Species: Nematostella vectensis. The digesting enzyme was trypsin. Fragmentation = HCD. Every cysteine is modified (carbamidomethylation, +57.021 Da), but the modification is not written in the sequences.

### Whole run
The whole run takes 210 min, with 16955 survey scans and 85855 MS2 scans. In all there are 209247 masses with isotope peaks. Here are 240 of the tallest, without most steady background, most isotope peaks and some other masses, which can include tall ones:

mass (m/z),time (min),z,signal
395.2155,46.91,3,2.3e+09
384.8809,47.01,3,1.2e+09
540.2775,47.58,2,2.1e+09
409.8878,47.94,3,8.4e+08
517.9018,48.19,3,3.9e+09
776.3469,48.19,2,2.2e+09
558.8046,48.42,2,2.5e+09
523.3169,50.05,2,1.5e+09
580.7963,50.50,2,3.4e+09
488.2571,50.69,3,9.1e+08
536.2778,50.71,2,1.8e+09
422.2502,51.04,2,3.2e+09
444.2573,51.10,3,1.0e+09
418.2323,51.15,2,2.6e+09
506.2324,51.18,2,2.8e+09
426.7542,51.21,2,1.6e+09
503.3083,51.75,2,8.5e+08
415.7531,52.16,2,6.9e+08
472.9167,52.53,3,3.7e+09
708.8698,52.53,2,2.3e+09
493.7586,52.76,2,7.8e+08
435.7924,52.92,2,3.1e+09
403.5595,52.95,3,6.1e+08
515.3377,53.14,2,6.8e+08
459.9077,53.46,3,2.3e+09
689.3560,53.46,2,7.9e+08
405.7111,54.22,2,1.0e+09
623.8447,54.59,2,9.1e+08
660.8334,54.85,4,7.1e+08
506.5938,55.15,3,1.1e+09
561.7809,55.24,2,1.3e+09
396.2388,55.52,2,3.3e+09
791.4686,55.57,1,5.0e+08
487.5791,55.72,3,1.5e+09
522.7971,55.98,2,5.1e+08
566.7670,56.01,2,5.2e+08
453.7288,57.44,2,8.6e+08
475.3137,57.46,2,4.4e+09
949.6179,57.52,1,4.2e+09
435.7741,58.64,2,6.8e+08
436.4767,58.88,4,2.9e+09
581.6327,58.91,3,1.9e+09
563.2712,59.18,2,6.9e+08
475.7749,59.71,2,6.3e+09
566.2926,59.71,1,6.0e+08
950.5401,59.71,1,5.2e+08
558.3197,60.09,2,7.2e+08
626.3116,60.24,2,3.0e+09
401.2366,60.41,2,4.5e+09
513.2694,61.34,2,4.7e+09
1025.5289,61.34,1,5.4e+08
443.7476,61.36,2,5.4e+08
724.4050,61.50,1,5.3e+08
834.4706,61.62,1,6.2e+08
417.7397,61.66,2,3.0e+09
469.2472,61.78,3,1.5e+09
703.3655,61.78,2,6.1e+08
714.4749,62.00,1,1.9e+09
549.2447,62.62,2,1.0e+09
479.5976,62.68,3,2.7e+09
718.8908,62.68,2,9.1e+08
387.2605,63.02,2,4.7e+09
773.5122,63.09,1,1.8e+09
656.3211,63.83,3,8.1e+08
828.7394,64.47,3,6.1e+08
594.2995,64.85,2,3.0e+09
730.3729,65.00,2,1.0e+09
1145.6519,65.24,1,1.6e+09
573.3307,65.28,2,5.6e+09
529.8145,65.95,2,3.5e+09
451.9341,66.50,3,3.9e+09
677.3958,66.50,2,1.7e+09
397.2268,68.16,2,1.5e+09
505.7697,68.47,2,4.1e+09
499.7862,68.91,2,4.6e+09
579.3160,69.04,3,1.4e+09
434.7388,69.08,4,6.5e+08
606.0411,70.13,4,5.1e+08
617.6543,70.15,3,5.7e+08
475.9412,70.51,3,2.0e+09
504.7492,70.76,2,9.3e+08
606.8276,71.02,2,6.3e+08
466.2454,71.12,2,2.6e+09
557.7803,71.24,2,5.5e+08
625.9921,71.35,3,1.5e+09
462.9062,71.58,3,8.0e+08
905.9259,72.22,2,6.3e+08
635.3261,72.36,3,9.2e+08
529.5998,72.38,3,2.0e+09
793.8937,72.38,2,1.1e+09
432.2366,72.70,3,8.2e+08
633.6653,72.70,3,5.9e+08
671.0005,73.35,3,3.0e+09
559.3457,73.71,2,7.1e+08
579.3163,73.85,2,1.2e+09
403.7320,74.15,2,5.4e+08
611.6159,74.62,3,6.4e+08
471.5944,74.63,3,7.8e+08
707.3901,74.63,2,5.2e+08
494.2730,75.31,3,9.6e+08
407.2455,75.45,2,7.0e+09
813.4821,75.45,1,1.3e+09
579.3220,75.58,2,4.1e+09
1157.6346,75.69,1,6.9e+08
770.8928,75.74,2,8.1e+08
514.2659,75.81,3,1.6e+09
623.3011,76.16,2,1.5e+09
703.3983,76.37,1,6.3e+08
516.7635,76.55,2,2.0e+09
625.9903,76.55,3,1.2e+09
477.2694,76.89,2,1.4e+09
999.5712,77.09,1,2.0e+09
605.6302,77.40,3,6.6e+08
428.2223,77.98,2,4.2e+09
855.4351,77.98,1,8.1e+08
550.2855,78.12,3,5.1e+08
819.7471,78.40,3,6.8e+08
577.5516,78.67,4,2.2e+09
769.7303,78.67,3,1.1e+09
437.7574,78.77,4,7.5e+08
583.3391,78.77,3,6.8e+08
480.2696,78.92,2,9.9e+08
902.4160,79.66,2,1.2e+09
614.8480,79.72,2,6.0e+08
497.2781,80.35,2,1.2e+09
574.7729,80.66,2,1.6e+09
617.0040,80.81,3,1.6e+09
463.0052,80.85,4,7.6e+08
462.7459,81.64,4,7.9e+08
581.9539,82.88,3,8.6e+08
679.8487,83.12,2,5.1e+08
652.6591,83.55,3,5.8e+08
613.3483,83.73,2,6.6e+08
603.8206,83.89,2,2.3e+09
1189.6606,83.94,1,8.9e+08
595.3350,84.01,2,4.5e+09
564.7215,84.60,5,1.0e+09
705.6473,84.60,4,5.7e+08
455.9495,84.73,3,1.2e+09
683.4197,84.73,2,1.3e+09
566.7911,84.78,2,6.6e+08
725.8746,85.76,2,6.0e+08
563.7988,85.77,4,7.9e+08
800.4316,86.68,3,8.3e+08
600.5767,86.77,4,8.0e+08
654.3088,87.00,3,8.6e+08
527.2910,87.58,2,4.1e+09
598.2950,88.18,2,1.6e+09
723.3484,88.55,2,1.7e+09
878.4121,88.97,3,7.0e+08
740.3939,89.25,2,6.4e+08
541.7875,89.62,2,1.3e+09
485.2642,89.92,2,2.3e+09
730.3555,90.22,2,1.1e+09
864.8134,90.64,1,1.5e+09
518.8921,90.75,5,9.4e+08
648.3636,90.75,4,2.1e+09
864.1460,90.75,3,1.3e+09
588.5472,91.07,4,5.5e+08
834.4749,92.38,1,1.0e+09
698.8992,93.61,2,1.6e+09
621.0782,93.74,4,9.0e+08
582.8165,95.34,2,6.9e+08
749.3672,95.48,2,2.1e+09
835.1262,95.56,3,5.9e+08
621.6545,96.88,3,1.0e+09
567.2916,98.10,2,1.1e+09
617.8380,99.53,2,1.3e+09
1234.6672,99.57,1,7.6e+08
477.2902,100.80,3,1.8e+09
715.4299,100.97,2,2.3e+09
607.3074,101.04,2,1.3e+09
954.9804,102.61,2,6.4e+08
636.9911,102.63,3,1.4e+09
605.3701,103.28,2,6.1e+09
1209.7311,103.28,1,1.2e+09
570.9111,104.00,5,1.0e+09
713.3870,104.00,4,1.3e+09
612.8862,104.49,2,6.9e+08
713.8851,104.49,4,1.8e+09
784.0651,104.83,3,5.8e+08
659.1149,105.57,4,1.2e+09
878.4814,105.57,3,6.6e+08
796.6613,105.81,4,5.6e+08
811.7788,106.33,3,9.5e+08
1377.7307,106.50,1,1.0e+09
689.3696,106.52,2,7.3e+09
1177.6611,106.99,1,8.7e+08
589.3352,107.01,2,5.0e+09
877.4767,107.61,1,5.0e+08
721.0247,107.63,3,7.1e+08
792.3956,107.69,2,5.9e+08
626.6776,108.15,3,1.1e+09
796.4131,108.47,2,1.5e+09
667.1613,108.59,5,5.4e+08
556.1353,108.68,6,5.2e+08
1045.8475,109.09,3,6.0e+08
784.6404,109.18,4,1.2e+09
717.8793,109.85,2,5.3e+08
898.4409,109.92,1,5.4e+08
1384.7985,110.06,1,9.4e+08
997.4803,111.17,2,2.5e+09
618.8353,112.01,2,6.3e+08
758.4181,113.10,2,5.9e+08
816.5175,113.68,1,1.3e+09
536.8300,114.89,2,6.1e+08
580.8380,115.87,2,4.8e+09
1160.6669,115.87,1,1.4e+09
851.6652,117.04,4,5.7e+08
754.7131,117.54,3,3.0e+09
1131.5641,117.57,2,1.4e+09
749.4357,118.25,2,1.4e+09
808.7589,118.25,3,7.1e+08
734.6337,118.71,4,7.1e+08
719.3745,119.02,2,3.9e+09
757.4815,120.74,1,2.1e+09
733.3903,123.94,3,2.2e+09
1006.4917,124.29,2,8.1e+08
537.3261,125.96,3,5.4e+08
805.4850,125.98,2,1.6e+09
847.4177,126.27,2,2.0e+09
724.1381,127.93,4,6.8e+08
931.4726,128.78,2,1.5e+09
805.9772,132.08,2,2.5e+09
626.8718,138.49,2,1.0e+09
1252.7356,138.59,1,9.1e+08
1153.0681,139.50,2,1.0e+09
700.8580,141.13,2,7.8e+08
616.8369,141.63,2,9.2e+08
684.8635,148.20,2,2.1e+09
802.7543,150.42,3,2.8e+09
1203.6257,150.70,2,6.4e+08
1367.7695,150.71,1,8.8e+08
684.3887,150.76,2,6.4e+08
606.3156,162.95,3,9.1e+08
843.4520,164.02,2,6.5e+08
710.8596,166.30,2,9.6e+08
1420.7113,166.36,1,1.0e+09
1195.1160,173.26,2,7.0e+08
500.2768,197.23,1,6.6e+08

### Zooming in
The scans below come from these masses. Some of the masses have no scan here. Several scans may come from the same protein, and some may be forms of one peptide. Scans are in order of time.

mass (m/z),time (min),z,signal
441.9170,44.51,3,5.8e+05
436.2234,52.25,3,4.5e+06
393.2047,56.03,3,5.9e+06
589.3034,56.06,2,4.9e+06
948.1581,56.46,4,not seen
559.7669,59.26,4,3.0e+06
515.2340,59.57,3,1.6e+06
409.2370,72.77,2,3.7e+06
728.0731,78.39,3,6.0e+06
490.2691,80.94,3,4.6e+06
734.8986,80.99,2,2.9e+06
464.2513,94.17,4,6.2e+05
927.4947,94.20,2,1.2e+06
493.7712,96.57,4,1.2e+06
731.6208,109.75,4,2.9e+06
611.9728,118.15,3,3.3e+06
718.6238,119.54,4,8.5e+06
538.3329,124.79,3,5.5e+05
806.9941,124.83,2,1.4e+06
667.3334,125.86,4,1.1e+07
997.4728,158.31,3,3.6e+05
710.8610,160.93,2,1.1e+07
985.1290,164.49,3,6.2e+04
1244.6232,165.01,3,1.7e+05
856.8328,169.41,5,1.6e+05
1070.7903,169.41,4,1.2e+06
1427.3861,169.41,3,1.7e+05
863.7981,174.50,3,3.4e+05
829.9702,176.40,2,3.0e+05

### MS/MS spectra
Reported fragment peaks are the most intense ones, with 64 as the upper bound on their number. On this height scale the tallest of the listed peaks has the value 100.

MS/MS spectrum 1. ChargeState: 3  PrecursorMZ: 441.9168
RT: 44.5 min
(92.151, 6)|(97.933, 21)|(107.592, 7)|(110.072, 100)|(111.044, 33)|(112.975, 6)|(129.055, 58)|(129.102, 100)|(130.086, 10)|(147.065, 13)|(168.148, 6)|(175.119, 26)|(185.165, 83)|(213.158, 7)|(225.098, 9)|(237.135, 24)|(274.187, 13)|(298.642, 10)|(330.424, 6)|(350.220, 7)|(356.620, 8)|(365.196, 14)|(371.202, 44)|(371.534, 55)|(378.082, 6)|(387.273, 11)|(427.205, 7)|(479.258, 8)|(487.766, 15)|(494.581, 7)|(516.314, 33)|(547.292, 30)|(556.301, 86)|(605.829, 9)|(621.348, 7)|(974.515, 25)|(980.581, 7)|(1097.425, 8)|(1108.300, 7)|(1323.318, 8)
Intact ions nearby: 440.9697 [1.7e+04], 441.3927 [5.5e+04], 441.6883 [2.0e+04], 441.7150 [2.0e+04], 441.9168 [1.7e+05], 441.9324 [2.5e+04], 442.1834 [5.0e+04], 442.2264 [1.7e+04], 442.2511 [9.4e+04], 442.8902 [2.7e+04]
Shortlist:
1. IVHSNKEELVR 99%
Fragment matches:
* 175.12 = y1
* 274.19 = y2
* 387.27 = y3
* 516.31 = y4
* 974.52 = y8
* 487.77 = y8++
* 556.30 = y9++
* 371.20 = y9+++
* 605.83 = y10++
* 213.16 = b2
* 350.22 = b3
* 479.26 = y8-NH3++
* 547.29 = y9-H2O++
* 185.17 = a2
* 225.10 = internal HS
* 237.14 = internal VH
* 110.07 = imm. H
* 371.53 = y9+++ 13C

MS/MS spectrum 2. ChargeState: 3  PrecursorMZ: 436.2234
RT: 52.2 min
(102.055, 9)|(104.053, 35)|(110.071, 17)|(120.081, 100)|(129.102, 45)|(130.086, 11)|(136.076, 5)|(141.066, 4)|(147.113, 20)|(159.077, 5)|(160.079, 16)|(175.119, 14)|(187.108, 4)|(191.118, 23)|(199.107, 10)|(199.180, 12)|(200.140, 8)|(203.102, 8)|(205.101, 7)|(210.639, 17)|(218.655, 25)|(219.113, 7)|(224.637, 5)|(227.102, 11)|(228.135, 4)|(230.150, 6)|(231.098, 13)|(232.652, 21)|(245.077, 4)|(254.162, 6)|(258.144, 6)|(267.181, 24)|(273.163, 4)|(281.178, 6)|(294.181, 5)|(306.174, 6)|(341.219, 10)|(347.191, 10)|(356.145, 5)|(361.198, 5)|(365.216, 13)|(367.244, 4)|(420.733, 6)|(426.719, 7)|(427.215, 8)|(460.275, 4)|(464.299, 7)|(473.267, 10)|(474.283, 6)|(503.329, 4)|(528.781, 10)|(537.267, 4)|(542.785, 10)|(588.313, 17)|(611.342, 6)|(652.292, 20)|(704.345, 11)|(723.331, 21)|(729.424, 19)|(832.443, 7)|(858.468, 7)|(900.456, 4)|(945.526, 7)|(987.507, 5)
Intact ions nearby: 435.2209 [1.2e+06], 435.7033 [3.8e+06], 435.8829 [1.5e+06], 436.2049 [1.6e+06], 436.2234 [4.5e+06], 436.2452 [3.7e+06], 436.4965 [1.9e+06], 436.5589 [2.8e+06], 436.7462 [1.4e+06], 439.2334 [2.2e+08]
Shortlist:
1. MTELKDEIAEK 99%
Fragment matches:
* 147.11 = y1
* 347.19 = y3
* 460.28 = y4
* 704.35 = y6
* 832.44 = y7
* 945.53 = y8
* 473.27 = y8++
* 588.31 = y10++
* 129.10 = y1-H2O
* 130.09 = y1-NH3
* 258.14 = y2-H2O
* 528.78 = y9-H2O++
* 205.10 = a2
* 102.06 = imm. E
* 104.05 = imm. M

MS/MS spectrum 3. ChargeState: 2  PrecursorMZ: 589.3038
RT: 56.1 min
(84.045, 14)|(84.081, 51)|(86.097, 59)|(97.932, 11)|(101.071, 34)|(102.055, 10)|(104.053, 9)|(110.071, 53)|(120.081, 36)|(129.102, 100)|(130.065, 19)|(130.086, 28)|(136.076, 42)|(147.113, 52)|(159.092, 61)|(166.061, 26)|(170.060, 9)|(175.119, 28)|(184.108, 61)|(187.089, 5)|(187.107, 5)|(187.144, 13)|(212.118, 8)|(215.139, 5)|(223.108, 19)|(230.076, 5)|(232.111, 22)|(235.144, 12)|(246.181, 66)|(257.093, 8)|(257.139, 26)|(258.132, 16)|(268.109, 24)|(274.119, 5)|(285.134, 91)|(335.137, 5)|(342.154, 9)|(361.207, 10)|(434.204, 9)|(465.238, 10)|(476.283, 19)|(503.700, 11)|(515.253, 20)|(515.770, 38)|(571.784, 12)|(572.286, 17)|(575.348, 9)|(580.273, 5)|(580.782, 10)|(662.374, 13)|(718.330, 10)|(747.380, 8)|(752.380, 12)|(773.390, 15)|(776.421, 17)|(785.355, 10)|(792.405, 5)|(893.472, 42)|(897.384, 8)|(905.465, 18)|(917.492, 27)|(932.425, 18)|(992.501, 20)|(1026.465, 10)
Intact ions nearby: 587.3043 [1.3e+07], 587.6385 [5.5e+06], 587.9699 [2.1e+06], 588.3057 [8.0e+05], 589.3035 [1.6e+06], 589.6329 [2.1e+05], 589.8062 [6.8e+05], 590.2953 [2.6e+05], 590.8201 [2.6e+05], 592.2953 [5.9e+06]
Shortlist:
1. FHGYNVVDVK 99%
Fragment matches:
* 147.11 = y1
* 246.18 = y2
* 361.21 = y3
* 893.47 = y8
* 515.77 = y9++
* 285.13 = b2
* 342.15 = b3
* 718.33 = b6
* 932.43 = b8
* 129.10 = y1-H2O
* 130.09 = y1-NH3
* 257.14 = a2
* 335.14 = internal GYN
* 434.20 = internal GYNV
* 84.08 = imm. K-NH3
* 110.07 = imm. H
* 120.08 = imm. F
* 136.08 = imm. Y
Probable co-eluting peptide: WSENSVTTVR, 2+, precursor 589.79. Ions: y1 175.12, b2 274.12, y4 476.28, y5 575.35, y7 776.42, y8 905.47, y9 992.50

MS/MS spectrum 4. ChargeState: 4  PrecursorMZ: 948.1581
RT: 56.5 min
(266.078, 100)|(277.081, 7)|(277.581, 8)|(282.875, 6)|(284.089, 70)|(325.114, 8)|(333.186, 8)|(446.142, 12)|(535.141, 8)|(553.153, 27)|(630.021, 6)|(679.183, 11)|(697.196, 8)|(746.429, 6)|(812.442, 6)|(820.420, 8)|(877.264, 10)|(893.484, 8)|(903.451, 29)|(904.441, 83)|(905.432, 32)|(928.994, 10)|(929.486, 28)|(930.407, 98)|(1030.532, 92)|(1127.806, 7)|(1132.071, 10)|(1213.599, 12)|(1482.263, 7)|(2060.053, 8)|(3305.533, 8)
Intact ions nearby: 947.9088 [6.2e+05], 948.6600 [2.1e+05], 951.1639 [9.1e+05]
Shortlist: unidentified

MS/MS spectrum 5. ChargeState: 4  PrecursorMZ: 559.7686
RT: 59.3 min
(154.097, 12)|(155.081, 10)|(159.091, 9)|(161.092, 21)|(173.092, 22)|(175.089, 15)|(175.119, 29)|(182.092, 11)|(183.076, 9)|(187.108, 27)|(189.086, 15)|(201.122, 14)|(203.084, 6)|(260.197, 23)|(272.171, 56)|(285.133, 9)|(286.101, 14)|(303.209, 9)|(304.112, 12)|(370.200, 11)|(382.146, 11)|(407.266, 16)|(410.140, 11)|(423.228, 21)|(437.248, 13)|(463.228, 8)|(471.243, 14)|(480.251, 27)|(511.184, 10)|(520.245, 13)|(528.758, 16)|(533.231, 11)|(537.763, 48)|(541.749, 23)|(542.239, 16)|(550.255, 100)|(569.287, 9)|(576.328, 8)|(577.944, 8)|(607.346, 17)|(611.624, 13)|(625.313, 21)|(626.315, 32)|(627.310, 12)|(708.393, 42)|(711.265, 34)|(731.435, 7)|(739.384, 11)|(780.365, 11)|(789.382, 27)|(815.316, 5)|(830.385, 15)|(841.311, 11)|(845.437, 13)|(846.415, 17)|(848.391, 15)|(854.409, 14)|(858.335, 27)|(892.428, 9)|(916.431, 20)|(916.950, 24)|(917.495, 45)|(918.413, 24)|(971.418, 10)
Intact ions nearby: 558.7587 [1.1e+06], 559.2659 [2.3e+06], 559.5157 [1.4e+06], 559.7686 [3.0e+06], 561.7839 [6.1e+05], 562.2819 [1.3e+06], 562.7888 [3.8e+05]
Shortlist:
1. TSDVTATKGNEFEDYCLKR isolated at M+2 99%
Fragment matches:
* 175.12 = y1
* 303.21 = y2
* 576.33 = y4
* 739.38 = y5
* 370.20 = y5++
* 854.41 = y6
* 520.25 = y12+++
* 830.39 = y13++
* 916.43 = y15++
* 189.09 = b2
* 304.11 = b3
* 286.10 = b3-H2O
* 161.09 = a2

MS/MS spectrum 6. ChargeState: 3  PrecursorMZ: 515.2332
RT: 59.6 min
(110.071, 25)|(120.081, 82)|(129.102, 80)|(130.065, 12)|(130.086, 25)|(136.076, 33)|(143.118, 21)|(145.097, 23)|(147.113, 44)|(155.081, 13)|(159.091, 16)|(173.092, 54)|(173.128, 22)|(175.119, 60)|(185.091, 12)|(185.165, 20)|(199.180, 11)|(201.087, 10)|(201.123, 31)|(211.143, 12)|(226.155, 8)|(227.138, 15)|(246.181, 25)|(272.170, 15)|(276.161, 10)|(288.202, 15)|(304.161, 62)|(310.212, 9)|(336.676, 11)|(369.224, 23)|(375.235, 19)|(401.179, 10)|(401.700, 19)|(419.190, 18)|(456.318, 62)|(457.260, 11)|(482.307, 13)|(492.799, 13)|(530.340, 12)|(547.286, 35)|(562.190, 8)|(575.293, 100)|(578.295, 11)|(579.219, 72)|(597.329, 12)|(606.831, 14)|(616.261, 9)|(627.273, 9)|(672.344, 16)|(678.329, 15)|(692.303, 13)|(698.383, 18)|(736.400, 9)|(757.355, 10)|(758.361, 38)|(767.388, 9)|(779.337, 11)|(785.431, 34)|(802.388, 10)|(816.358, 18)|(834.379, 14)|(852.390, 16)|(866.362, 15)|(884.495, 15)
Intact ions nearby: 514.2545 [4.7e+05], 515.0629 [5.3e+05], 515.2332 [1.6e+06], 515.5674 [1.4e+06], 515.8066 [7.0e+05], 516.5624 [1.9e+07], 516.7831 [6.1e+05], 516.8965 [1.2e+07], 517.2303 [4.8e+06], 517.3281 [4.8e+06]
Shortlist:
1. KPSSFMSSICDER 99%
Fragment matches:
* 175.12 = y1
* 304.16 = y2
* 419.19 = y3
* 579.22 = y4
* 692.30 = y5
* 779.34 = y6
* 866.36 = y7
* 616.26 = y10++
* 226.16 = b2
* 547.29 = b5
* 678.33 = b6
* 852.39 = b8
* 401.18 = y3-H2O
* 562.19 = y4-NH3
* 834.38 = b8-H2O
* 120.08 = imm. F

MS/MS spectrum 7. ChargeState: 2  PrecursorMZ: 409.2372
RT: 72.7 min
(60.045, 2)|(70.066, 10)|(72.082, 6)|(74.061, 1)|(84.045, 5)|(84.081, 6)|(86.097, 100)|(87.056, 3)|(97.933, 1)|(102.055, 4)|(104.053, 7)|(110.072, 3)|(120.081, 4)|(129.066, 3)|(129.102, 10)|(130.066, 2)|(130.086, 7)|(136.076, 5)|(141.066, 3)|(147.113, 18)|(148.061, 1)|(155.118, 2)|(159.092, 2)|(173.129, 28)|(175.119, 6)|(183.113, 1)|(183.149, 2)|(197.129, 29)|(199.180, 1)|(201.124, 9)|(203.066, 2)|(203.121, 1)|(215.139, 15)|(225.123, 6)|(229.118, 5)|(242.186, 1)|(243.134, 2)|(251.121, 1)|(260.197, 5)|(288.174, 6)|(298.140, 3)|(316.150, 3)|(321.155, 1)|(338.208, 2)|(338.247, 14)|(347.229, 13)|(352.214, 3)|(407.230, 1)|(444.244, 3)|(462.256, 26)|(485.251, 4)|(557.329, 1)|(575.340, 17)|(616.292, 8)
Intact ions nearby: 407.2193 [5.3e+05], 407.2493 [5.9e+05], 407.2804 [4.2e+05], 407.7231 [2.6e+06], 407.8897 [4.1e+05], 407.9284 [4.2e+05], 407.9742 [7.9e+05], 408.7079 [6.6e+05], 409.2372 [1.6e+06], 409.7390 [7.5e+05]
Shortlist:
1. ELLDSLK 99%
Fragment matches:
* 147.11 = y1
* 260.20 = y2
* 347.23 = y3
* 462.26 = y4
* 575.34 = y5
* 288.17 = y5++
* 243.13 = b2
* 129.10 = y1-H2O
* 130.09 = y1-NH3
* 242.19 = y2-H2O
* 444.24 = y4-H2O
* 557.33 = y5-H2O
* 225.12 = b2-H2O
* 338.21 = b3-H2O
* 102.06 = a1
* 215.14 = a2
* 173.13 = internal SL-CO
* 183.11 = internal SL-H2O
* 201.12 = internal SL
* 203.07 = internal DS
* 229.12 = internal LD
* 298.14 = internal LDS-H2O
* 316.15 = internal LDS
* 60.05 = imm. S
* 84.05 = imm. E-H2O
* 84.08 = imm. K-NH3
* 86.10 = imm. L/I

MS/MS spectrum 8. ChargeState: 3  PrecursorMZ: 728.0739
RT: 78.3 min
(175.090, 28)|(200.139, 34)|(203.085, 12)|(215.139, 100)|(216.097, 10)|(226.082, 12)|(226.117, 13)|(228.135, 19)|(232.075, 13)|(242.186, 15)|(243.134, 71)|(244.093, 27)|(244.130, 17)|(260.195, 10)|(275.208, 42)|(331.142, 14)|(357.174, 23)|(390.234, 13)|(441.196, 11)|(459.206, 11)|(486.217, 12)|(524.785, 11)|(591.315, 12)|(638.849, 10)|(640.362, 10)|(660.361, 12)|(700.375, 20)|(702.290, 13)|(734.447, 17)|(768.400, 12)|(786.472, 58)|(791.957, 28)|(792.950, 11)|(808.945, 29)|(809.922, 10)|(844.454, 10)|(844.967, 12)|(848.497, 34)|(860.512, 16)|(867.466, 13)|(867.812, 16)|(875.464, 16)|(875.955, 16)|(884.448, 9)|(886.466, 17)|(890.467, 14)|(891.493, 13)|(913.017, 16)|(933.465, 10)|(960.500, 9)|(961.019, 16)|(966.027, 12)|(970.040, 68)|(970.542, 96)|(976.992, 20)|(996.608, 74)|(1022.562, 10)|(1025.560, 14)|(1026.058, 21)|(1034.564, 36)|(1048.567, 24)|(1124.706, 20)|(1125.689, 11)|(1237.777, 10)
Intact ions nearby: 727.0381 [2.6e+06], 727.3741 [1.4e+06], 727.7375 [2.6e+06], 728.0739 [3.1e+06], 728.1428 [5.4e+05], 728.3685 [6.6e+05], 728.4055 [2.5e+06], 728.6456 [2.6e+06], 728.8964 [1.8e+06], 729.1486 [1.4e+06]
Shortlist:
1. IENELDTEIKPIPSVIDKK isolated at M+1 99%
Fragment matches:
* 275.21 = y2
* 390.23 = y3
* 786.47 = y7
* 996.61 = y9
* 1124.71 = y10
* 1237.78 = y11
* 734.45 = y13++
* 791.96 = y14++
* 848.50 = y15++
* 913.02 = y16++
* 970.04 = y17++
* 1034.56 = y18++
* 243.13 = b2
* 357.17 = b3
* 486.22 = b4
* 1025.56 = y18-H2O++
* 1026.06 = y18-NH3++
* 215.14 = a2
* 216.10 = internal EN-CO
* 226.08 = internal EN-H2O
* 242.19 = internal IK
* 244.09 = internal EN
* 244.13 = internal DK
* 459.21 = internal ELDT
* 640.36 = internal PSVIDK
* 970.54 = y17++ 13C

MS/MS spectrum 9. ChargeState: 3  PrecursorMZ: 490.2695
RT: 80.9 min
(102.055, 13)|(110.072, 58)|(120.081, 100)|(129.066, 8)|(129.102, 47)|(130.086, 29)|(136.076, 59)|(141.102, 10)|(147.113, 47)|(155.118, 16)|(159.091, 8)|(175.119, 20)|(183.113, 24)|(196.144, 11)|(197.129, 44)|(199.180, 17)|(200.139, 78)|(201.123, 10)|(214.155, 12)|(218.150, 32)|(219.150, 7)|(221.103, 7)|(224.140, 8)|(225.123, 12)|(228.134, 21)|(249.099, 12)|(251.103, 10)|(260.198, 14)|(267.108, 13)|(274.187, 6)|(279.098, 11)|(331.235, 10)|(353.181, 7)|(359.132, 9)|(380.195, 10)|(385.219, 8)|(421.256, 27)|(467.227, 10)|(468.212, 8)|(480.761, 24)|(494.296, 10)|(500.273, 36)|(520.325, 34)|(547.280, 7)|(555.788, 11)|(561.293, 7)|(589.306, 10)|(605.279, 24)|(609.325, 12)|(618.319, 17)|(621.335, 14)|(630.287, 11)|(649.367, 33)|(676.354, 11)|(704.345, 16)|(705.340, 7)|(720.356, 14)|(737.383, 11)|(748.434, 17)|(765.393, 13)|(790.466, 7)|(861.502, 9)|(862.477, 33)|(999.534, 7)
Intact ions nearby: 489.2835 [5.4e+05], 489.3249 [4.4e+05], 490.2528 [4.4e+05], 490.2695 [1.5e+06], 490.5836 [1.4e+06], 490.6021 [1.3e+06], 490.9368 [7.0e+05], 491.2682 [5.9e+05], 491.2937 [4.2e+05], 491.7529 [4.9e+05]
Shortlist:
1. NLIEHNVEVFVR 99%
Fragment matches:
* 175.12 = y1
* 274.19 = y2
* 421.26 = y3
* 520.33 = y4
* 649.37 = y5
* 748.43 = y6
* 862.48 = y7
* 999.53 = y8
* 500.27 = y8++
* 621.34 = y10++
* 228.13 = b2
* 555.79 = y9-H2O++
* 589.31 = b5-H2O
* 200.14 = a2
* 249.10 = internal EH-H2O
* 267.11 = internal EH
* 380.20 = internal IEH
* 102.06 = imm. E
* 110.07 = imm. H
* 120.08 = imm. F

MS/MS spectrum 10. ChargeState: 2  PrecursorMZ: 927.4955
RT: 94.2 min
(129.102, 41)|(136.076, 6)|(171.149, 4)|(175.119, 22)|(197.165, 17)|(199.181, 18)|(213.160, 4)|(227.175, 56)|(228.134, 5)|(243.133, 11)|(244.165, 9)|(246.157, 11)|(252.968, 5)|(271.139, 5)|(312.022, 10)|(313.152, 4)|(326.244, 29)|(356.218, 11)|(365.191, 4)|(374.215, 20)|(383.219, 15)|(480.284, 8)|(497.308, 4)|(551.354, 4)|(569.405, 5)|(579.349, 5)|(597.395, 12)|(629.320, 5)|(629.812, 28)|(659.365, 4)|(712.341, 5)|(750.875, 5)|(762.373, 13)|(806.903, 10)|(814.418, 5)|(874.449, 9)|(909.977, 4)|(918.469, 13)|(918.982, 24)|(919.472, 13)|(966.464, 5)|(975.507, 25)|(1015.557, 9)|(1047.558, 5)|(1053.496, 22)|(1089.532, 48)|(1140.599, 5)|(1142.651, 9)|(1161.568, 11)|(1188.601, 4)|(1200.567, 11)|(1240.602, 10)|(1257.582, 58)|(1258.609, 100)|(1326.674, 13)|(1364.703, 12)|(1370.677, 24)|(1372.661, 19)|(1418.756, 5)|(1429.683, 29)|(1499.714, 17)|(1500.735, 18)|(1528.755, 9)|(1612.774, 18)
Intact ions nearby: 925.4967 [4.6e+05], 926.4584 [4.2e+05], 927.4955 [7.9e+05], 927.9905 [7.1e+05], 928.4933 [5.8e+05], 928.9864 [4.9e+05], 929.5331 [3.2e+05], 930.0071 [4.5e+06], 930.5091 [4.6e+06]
Shortlist:
1. KILELGFSCFYIHAR 90%
Fragment matches:
* 175.12 = y1
* 246.16 = y2
* 383.22 = y3
* 659.37 = y5
* 966.46 = y7
* 1053.50 = y8
* 1200.57 = y9
* 1257.58 = y10
* 1370.68 = y11
* 1499.71 = y12
* 806.90 = y13++
* 597.40 = b5
* 569.41 = a5
* 918.98 = parent-NH3++
* 356.22 = internal ILE
* 136.08 = imm. Y

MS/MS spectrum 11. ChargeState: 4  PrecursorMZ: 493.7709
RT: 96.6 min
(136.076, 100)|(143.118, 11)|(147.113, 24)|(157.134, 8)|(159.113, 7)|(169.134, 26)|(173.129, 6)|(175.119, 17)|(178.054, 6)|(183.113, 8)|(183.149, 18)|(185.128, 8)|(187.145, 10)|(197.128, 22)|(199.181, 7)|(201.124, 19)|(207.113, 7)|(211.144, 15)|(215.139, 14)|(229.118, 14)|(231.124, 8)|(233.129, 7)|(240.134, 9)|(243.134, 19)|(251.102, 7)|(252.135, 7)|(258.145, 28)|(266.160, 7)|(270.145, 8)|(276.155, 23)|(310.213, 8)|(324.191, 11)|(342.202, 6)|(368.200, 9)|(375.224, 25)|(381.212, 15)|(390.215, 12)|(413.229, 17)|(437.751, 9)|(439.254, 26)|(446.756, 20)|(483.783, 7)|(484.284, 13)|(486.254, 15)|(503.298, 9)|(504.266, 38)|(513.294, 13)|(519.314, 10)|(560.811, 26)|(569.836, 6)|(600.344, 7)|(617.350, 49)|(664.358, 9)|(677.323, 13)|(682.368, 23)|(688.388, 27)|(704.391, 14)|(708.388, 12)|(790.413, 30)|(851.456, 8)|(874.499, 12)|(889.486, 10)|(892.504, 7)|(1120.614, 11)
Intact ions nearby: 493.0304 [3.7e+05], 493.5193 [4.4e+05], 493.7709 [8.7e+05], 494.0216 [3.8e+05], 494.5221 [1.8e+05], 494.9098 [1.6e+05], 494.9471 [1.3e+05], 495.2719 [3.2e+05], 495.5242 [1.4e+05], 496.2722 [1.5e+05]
Shortlist:
1. KHFPATPLLDYALEVEK isolated at M+1 99%
Fragment matches:
* 147.11 = y1
* 276.16 = y2
* 375.22 = y3
* 504.27 = y4
* 617.35 = y5
* 688.39 = y6
* 851.46 = y7
* 266.16 = b2
* 413.23 = b3
* 682.37 = b6
* 390.22 = b7++
* 892.50 = b8
* 446.76 = b8++
* 503.30 = b9++
* 1120.61 = b10
* 560.81 = b10++
* 258.15 = y2-H2O
* 486.25 = y4-H2O
* 664.36 = b6-H2O
* 381.21 = b7-H2O++
* 874.50 = b8-H2O
* 437.75 = b8-H2O++
* 790.41 = b14-NH3++
* 157.13 = internal AL-CO
* 183.15 = internal PL-CO
* 185.13 = internal AL
* 201.12 = internal LD-CO
* 211.14 = internal PL
* 215.14 = internal LE-CO
* 229.12 = internal LD
* 243.13 = internal LE
* 252.14 = internal PAT-H2O
* 270.15 = internal PAT
* 342.20 = internal LLD
* 439.25 = internal PLLD
* 136.08 = imm. Y

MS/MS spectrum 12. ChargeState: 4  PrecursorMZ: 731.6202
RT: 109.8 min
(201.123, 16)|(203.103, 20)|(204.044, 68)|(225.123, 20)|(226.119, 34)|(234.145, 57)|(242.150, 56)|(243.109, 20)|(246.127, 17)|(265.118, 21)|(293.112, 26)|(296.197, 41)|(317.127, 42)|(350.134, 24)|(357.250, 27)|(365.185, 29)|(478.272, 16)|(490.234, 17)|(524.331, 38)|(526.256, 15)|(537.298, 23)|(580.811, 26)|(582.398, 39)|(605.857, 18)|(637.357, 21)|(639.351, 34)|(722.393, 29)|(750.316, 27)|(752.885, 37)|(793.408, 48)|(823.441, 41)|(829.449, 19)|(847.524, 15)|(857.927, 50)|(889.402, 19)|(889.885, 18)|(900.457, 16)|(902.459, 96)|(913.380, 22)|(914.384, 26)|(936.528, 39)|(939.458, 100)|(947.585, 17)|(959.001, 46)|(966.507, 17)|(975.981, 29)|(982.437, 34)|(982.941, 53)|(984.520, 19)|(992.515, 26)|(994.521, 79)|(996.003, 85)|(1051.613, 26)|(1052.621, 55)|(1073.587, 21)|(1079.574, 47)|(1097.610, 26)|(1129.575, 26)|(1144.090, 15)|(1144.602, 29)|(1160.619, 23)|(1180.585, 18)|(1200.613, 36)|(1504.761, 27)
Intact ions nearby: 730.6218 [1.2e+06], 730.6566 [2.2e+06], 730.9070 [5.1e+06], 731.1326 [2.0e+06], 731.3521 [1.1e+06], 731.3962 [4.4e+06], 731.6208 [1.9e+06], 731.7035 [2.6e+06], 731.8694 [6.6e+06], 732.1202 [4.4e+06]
Shortlist:
1. TTDGVYEGIAIGGDRYPGTTFIDHVLR 90%
Fragment matches:
* 524.33 = y4
* 639.35 = y5
* 902.46 = y16++
* 959.00 = y17++
* 994.52 = y18++
* 1079.57 = y20++
* 1144.09 = y21++
* 203.10 = b2

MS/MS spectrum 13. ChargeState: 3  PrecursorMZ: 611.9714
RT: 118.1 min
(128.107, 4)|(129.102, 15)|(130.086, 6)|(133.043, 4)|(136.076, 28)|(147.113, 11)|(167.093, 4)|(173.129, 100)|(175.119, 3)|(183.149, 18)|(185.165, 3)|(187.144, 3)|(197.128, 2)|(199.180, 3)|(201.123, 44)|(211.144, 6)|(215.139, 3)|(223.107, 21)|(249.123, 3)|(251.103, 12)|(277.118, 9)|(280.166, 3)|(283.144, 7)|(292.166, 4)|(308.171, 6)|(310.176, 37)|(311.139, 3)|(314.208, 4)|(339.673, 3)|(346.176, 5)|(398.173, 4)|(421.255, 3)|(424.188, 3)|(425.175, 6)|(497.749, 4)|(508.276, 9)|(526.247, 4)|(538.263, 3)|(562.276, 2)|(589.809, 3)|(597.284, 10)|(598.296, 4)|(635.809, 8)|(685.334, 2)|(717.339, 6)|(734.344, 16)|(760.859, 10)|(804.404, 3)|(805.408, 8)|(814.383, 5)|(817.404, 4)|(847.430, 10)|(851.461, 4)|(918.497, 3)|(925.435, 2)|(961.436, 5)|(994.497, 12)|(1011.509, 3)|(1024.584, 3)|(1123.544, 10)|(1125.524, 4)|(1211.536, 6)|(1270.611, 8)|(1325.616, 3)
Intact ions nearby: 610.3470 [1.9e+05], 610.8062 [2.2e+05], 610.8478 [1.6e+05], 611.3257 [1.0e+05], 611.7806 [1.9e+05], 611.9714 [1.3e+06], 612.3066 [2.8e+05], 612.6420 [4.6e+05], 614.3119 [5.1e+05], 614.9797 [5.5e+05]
Shortlist:
1. SLISYFEFLHATDYK 99%
Fragment matches:
* 147.11 = y1
* 310.18 = y2
* 526.25 = y4
* 597.28 = y5
* 734.34 = y6
* 847.43 = y7
* 994.50 = y8
* 497.75 = y8++
* 1123.54 = y9
* 562.28 = y9++
* 1270.61 = y10
* 635.81 = y10++
* 717.34 = y11++
* 760.86 = y12++
* 817.40 = y13++
* 201.12 = b2
* 314.21 = b3
* 129.10 = y1-H2O
* 130.09 = y1-NH3
* 292.17 = y2-H2O
* 173.13 = a2
* 223.11 = internal SY-CO
* 249.12 = internal FE-CO
* 251.10 = internal SY
* 277.12 = internal FE
* 283.14 = internal YF-CO
* 311.14 = internal YF
* 398.17 = internal SYF
* 424.19 = internal FEF
* 425.18 = internal HATD
* 136.08 = imm. Y

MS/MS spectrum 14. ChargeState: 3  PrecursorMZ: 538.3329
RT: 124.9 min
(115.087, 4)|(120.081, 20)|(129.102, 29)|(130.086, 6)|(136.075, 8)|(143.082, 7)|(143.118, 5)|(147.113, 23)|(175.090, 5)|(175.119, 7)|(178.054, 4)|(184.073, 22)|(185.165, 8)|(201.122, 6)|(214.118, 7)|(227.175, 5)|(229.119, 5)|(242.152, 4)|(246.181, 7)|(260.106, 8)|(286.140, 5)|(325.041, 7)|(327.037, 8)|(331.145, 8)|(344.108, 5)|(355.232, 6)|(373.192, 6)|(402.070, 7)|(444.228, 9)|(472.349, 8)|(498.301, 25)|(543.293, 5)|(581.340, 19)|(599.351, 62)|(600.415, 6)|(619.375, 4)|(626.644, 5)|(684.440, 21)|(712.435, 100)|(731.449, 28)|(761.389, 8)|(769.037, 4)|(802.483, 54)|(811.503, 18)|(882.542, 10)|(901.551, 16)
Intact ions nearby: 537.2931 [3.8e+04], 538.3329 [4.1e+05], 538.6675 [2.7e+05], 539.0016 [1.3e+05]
Shortlist:
1. RLLDTLVAMQLLVK 99%
Fragment matches:
* 147.11 = y1
* 246.18 = y2
* 472.35 = y4
* 600.42 = y5
* 731.45 = y6
* 802.48 = y7
* 901.55 = y8
* 498.30 = b4
* 599.35 = b5
* 712.44 = b6
* 811.50 = b7
* 882.54 = b8
* 129.10 = y1-H2O
* 130.09 = y1-NH3
* 581.34 = b5-H2O
* 684.44 = a6
* 201.12 = internal LD-CO
* 227.18 = internal LL
* 229.12 = internal LD
* 242.15 = internal QL
* 260.11 = internal MQ
* 331.15 = internal AMQ
* 355.23 = internal QLL
* 373.19 = internal MQL
* 444.23 = internal AMQL

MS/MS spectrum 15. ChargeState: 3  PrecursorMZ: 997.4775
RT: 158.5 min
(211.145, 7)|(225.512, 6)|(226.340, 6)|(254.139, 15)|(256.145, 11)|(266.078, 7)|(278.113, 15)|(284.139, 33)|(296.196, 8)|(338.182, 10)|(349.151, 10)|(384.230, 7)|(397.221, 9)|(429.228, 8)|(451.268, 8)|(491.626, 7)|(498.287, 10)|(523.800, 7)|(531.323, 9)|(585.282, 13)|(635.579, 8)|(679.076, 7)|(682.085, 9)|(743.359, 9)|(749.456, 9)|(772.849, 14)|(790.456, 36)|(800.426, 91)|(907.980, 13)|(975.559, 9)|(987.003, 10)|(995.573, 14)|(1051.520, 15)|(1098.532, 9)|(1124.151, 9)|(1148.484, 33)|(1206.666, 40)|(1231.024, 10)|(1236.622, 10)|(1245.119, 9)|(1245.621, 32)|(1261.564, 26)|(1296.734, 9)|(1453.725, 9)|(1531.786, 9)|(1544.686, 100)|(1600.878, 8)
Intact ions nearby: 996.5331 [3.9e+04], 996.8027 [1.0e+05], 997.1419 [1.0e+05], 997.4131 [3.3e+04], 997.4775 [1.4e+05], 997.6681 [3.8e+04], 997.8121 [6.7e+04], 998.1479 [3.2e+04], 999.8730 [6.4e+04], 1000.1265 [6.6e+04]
Shortlist:
1. SLVENAEPAWFTVPWLTCECFLYR isolated at M+2 90%
Fragment matches:
* 338.18 = y2
* 451.27 = y3
* 1148.48 = y8
* 1261.56 = y9
* 1544.69 = y11
* 772.85 = y11++
* 429.23 = b4
* 743.36 = b7
* 397.22 = internal PWL

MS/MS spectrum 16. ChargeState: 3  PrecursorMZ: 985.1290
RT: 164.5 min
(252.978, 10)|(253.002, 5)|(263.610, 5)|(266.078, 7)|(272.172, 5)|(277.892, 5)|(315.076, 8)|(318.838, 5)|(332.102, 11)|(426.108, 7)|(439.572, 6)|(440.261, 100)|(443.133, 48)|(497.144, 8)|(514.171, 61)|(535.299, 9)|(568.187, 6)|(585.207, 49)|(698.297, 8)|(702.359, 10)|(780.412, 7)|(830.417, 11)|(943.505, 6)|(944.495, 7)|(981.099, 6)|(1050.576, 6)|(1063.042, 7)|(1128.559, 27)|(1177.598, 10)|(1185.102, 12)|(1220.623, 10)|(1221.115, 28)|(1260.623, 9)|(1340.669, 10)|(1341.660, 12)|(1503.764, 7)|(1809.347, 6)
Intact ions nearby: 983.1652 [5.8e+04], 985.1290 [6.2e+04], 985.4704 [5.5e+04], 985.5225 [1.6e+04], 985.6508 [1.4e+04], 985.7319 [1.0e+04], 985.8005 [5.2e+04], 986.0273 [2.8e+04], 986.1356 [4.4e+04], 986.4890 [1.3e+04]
Shortlist:
1. CGNQ[-17.0265]AAIMELDDALKYSFLQFDPAPR 40%
2. CGN[-17.0265]QAAIMELDDALKYSFLQFDPAPR 35%
The site of the modification is ambiguous.
Fragment matches, taking the likeliest candidate:
* 272.17 = y2
* 440.26 = y4
* 702.36 = y6
* 830.42 = y7
* 943.51 = y8
* 1177.60 = y10
* 1340.67 = y11
* 1063.04 = y18++
* 1128.56 = y19++
* 1185.10 = y20++
* 1220.62 = y21++
* 332.10 = b3
* 443.13 = b4
* 514.17 = b5
* 585.21 = b6
* 698.30 = b7
* 315.08 = b3-NH3
* 426.11 = b4-NH3
* 497.14 = b5-NH3
* 568.19 = b6-NH3
* 1221.12 = y21++ 13C

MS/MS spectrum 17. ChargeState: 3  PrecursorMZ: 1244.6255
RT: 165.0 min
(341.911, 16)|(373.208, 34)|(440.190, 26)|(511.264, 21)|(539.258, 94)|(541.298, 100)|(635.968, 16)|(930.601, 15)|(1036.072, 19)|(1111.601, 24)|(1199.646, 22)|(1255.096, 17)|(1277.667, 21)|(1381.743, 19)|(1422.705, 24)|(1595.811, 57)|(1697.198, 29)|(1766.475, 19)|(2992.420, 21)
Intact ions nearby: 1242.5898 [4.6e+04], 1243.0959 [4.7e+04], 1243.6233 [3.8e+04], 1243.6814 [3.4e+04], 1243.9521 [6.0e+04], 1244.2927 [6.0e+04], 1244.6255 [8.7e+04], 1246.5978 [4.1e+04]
Shortlist:
1. SSGAHVPDSFDSLSEVIKDVYDGLVSDGVIVPAPEK isolated at M+3 60%
Fragment matches:
* 373.21 = y3
* 541.30 = y5
* 1111.60 = y11
* 1595.81 = y30++
* 440.19 = b5
* 539.26 = b6
* 511.26 = a6

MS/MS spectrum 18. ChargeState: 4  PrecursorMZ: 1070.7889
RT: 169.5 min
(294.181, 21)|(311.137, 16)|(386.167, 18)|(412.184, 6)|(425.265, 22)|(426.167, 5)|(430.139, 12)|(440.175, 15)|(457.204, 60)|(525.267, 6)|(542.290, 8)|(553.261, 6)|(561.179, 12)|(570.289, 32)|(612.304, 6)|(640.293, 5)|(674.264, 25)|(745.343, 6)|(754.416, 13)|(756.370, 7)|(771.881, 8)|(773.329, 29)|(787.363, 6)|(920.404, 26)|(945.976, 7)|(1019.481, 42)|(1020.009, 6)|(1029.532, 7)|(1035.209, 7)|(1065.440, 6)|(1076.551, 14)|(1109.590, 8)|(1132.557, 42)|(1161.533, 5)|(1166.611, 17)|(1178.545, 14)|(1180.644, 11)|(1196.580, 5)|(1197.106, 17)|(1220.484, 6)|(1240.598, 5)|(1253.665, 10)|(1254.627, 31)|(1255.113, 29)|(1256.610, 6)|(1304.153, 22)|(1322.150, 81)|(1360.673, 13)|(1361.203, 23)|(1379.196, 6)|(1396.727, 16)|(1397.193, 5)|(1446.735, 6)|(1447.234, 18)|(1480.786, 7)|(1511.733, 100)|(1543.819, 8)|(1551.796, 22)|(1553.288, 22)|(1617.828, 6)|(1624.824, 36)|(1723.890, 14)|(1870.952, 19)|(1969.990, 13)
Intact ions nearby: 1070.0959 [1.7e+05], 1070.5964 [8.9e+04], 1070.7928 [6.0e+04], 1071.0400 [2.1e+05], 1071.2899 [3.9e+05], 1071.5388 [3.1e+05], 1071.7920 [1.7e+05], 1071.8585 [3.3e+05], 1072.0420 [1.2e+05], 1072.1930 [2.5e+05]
Shortlist:
1. YFTDLFDYLPLTALVDNQIFCLHGGLSPSIDTLDHIR 99%
Fragment matches:
* 425.27 = y3
* 754.42 = y6
* 1166.61 = y10
* 1253.67 = y11
* 1480.79 = y14
* 1617.83 = y15
* 945.98 = y17++
* 1197.11 = y21++
* 1254.63 = y22++
* 1304.15 = y23++
* 1360.67 = y24++
* 1446.74 = y26++
* 1551.80 = y28++
* 311.14 = b2
* 412.18 = b3
* 640.29 = b5
* 787.36 = b6
* 1065.44 = b8
* 1178.55 = b9
* 1870.95 = b33++
* 612.30 = a5
* 426.17 = internal FDY
* 457.20 = internal VDNQ
* 1447.23 = y26++ 13C

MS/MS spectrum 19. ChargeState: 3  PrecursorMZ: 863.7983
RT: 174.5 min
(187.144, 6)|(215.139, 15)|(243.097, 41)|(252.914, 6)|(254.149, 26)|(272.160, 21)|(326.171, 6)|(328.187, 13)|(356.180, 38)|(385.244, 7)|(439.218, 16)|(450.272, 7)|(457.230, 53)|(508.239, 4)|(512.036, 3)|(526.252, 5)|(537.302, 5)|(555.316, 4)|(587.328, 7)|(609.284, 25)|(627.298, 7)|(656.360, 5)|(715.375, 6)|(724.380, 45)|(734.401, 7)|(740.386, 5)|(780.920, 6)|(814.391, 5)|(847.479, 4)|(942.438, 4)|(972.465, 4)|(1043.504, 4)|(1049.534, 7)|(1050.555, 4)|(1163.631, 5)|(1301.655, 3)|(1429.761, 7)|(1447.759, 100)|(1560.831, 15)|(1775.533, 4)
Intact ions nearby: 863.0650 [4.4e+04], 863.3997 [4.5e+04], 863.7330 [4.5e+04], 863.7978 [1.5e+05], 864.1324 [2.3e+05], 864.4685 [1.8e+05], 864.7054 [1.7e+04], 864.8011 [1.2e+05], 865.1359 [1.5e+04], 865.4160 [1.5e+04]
Shortlist:
1. [+42.0106]-AELTSTLGTIIPTSLSDIFHGFVK 90%
Fragment matches:
* 450.27 = y4
* 587.33 = y5
* 734.40 = y6
* 847.48 = y7
* 1049.53 = y9
* 1447.76 = y13
* 724.38 = y13++
* 1560.83 = y14
* 780.92 = y14++
* 243.10 = b2
* 356.18 = b3
* 457.23 = b4
* 1429.76 = y13-H2O
* 715.38 = y13-H2O++
* 439.22 = b4-H2O
* 526.25 = b5-H2O
* 627.30 = b6-H2O
* 740.39 = b7-H2O
* 328.19 = a3
* 187.14 = internal LT-CO
* 215.14 = internal LT
* 254.15 = internal TLG-H2O
* 272.16 = internal TLG
* 385.24 = internal LGTI

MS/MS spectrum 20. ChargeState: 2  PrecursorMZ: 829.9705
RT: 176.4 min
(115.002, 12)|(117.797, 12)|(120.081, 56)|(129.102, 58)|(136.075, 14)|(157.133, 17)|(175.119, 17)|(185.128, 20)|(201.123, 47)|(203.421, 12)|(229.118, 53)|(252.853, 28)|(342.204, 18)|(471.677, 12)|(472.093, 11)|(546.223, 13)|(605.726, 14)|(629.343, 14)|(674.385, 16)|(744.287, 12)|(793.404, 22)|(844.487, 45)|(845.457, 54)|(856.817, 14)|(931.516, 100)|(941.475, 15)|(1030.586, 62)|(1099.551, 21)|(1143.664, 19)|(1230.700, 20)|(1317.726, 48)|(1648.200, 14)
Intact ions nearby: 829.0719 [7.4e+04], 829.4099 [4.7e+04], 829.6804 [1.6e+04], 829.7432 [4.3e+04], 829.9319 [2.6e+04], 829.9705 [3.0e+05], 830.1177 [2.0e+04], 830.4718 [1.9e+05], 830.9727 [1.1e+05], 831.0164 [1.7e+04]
Shortlist:
1. DLISSLVSGLLTIGDR 99%
Fragment matches:
* 175.12 = y1
* 674.39 = y6
* 844.49 = y8
* 931.52 = y9
* 1030.59 = y10
* 1143.66 = y11
* 1230.70 = y12
* 1317.73 = y13
* 229.12 = b2
* 342.20 = b3
* 629.34 = b6
* 201.12 = a2

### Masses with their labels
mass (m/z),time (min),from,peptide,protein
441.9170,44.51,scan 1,IVHSNKEELVR,Acetylserotonin O-methyltransferase (A7SMH0)
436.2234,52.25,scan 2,MTELKDEIAEK,Prefoldin subunit 4 (A7SUS0)
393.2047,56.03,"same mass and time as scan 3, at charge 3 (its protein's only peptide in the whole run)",FHGYNVVDVK,RRM domain-containing protein (A7SMA3) (rests on one peptide)
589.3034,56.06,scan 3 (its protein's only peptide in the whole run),FHGYNVVDVK,RRM domain-containing protein (A7SMA3) (rests on one peptide)
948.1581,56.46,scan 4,unlabelled,-
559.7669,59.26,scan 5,TSDVTATKGNEFEDYCLKR isolated at M+2,RNA helicase (A7S8H2)
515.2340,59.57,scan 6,KPSSFMSSICDER,ATP-citrate synthase (A7SFA3)
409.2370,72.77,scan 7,ELLDSLK,Prefoldin subunit 4 (A7SUS0)
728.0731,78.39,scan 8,IENELDTEIKPIPSVIDKK isolated at M+1,RNA helicase (A7S8H2)
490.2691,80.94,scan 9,NLIEHNVEVFVR,ATP-citrate synthase (A7SFA3)
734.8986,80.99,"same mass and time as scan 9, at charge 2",NLIEHNVEVFVR,ATP-citrate synthase (A7SFA3)
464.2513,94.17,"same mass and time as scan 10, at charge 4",KILELGFSCFYIHAR,RNA helicase (A7S8H2)
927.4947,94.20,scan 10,KILELGFSCFYIHAR,RNA helicase (A7S8H2)
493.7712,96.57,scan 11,KHFPATPLLDYALEVEK isolated at M+1,ATP-citrate synthase (A7SFA3)
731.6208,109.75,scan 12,TTDGVYEGIAIGGDRYPGTTFIDHVLR,ATP-citrate synthase (A7SFA3)
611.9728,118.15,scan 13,SLISYFEFLHATDYK,Acetylserotonin O-methyltransferase (A7SMH0)
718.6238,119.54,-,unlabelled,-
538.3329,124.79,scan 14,RLLDTLVAMQLLVK,Acetylserotonin O-methyltransferase (A7SMH0)
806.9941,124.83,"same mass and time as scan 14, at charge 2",RLLDTLVAMQLLVK,Acetylserotonin O-methyltransferase (A7SMH0)
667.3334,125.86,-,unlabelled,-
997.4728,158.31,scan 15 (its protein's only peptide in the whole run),SLVENAEPAWFTVPWLTCECFLYR isolated at M+2,Sugar phosphate phosphatase (A7RWT7) (rests on one peptide)
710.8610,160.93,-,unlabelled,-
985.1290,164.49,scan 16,CGNQ[-17.0265]AAIMELDDALKYSFLQFDPAPR (only a guess),"Serine/threonine-protein phosphatase (A7T2Q5), if the peptide is right"
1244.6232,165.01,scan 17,SSGAHVPDSFDSLSEVIKDVYDGLVSDGVIVPAPEK isolated at M+3 (uncertain),"ATP-citrate synthase (A7SFA3), if the peptide is right"
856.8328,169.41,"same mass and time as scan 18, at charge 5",YFTDLFDYLPLTALVDNQIFCLHGGLSPSIDTLDHIR,Serine/threonine-protein phosphatase (A7T2Q5)
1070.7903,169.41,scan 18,YFTDLFDYLPLTALVDNQIFCLHGGLSPSIDTLDHIR,Serine/threonine-protein phosphatase (A7T2Q5)
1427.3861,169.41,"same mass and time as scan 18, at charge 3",YFTDLFDYLPLTALVDNQIFCLHGGLSPSIDTLDHIR,Serine/threonine-protein phosphatase (A7T2Q5)
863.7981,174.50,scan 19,[+42.0106]-AELTSTLGTIIPTSLSDIFHGFVK,a variant or close relative of Acetylserotonin O-methyltransferase (A7SMH0)
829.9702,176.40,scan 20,DLISSLVSGLLTIGDR,ATP-citrate synthase (A7SFA3)

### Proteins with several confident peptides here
- Scans 1, 13, 14 and 19: 4 peptides of Acetylserotonin O-methyltransferase (NEMVEDRAFT_v1g191334, A7SMH0) or of its close relatives.
- Scans 2 and 7: 2 peptides of Prefoldin subunit 4 (NEMVEDRAFT_v1g174565, A7SUS0). These scans cover residues 35-45 and 112-118 of its 136 residues.
- Scans 5, 8 and 10: 3 peptides of RNA helicase (NEMVEDRAFT_v1g167719, A7S8H2). These scans cover residues 38-56, 303-317 and 399-417 of its 432 residues.
- Scans 6, 9, 11, 12 and 20: 5 peptides of ATP-citrate synthase (NEMVEDRAFT_v1g211386, A7SFA3). These scans cover residues 358-369, 658-684, 817-829, 900-915 and 977-993 of its 1089 residues. Scan 17 may belong here too.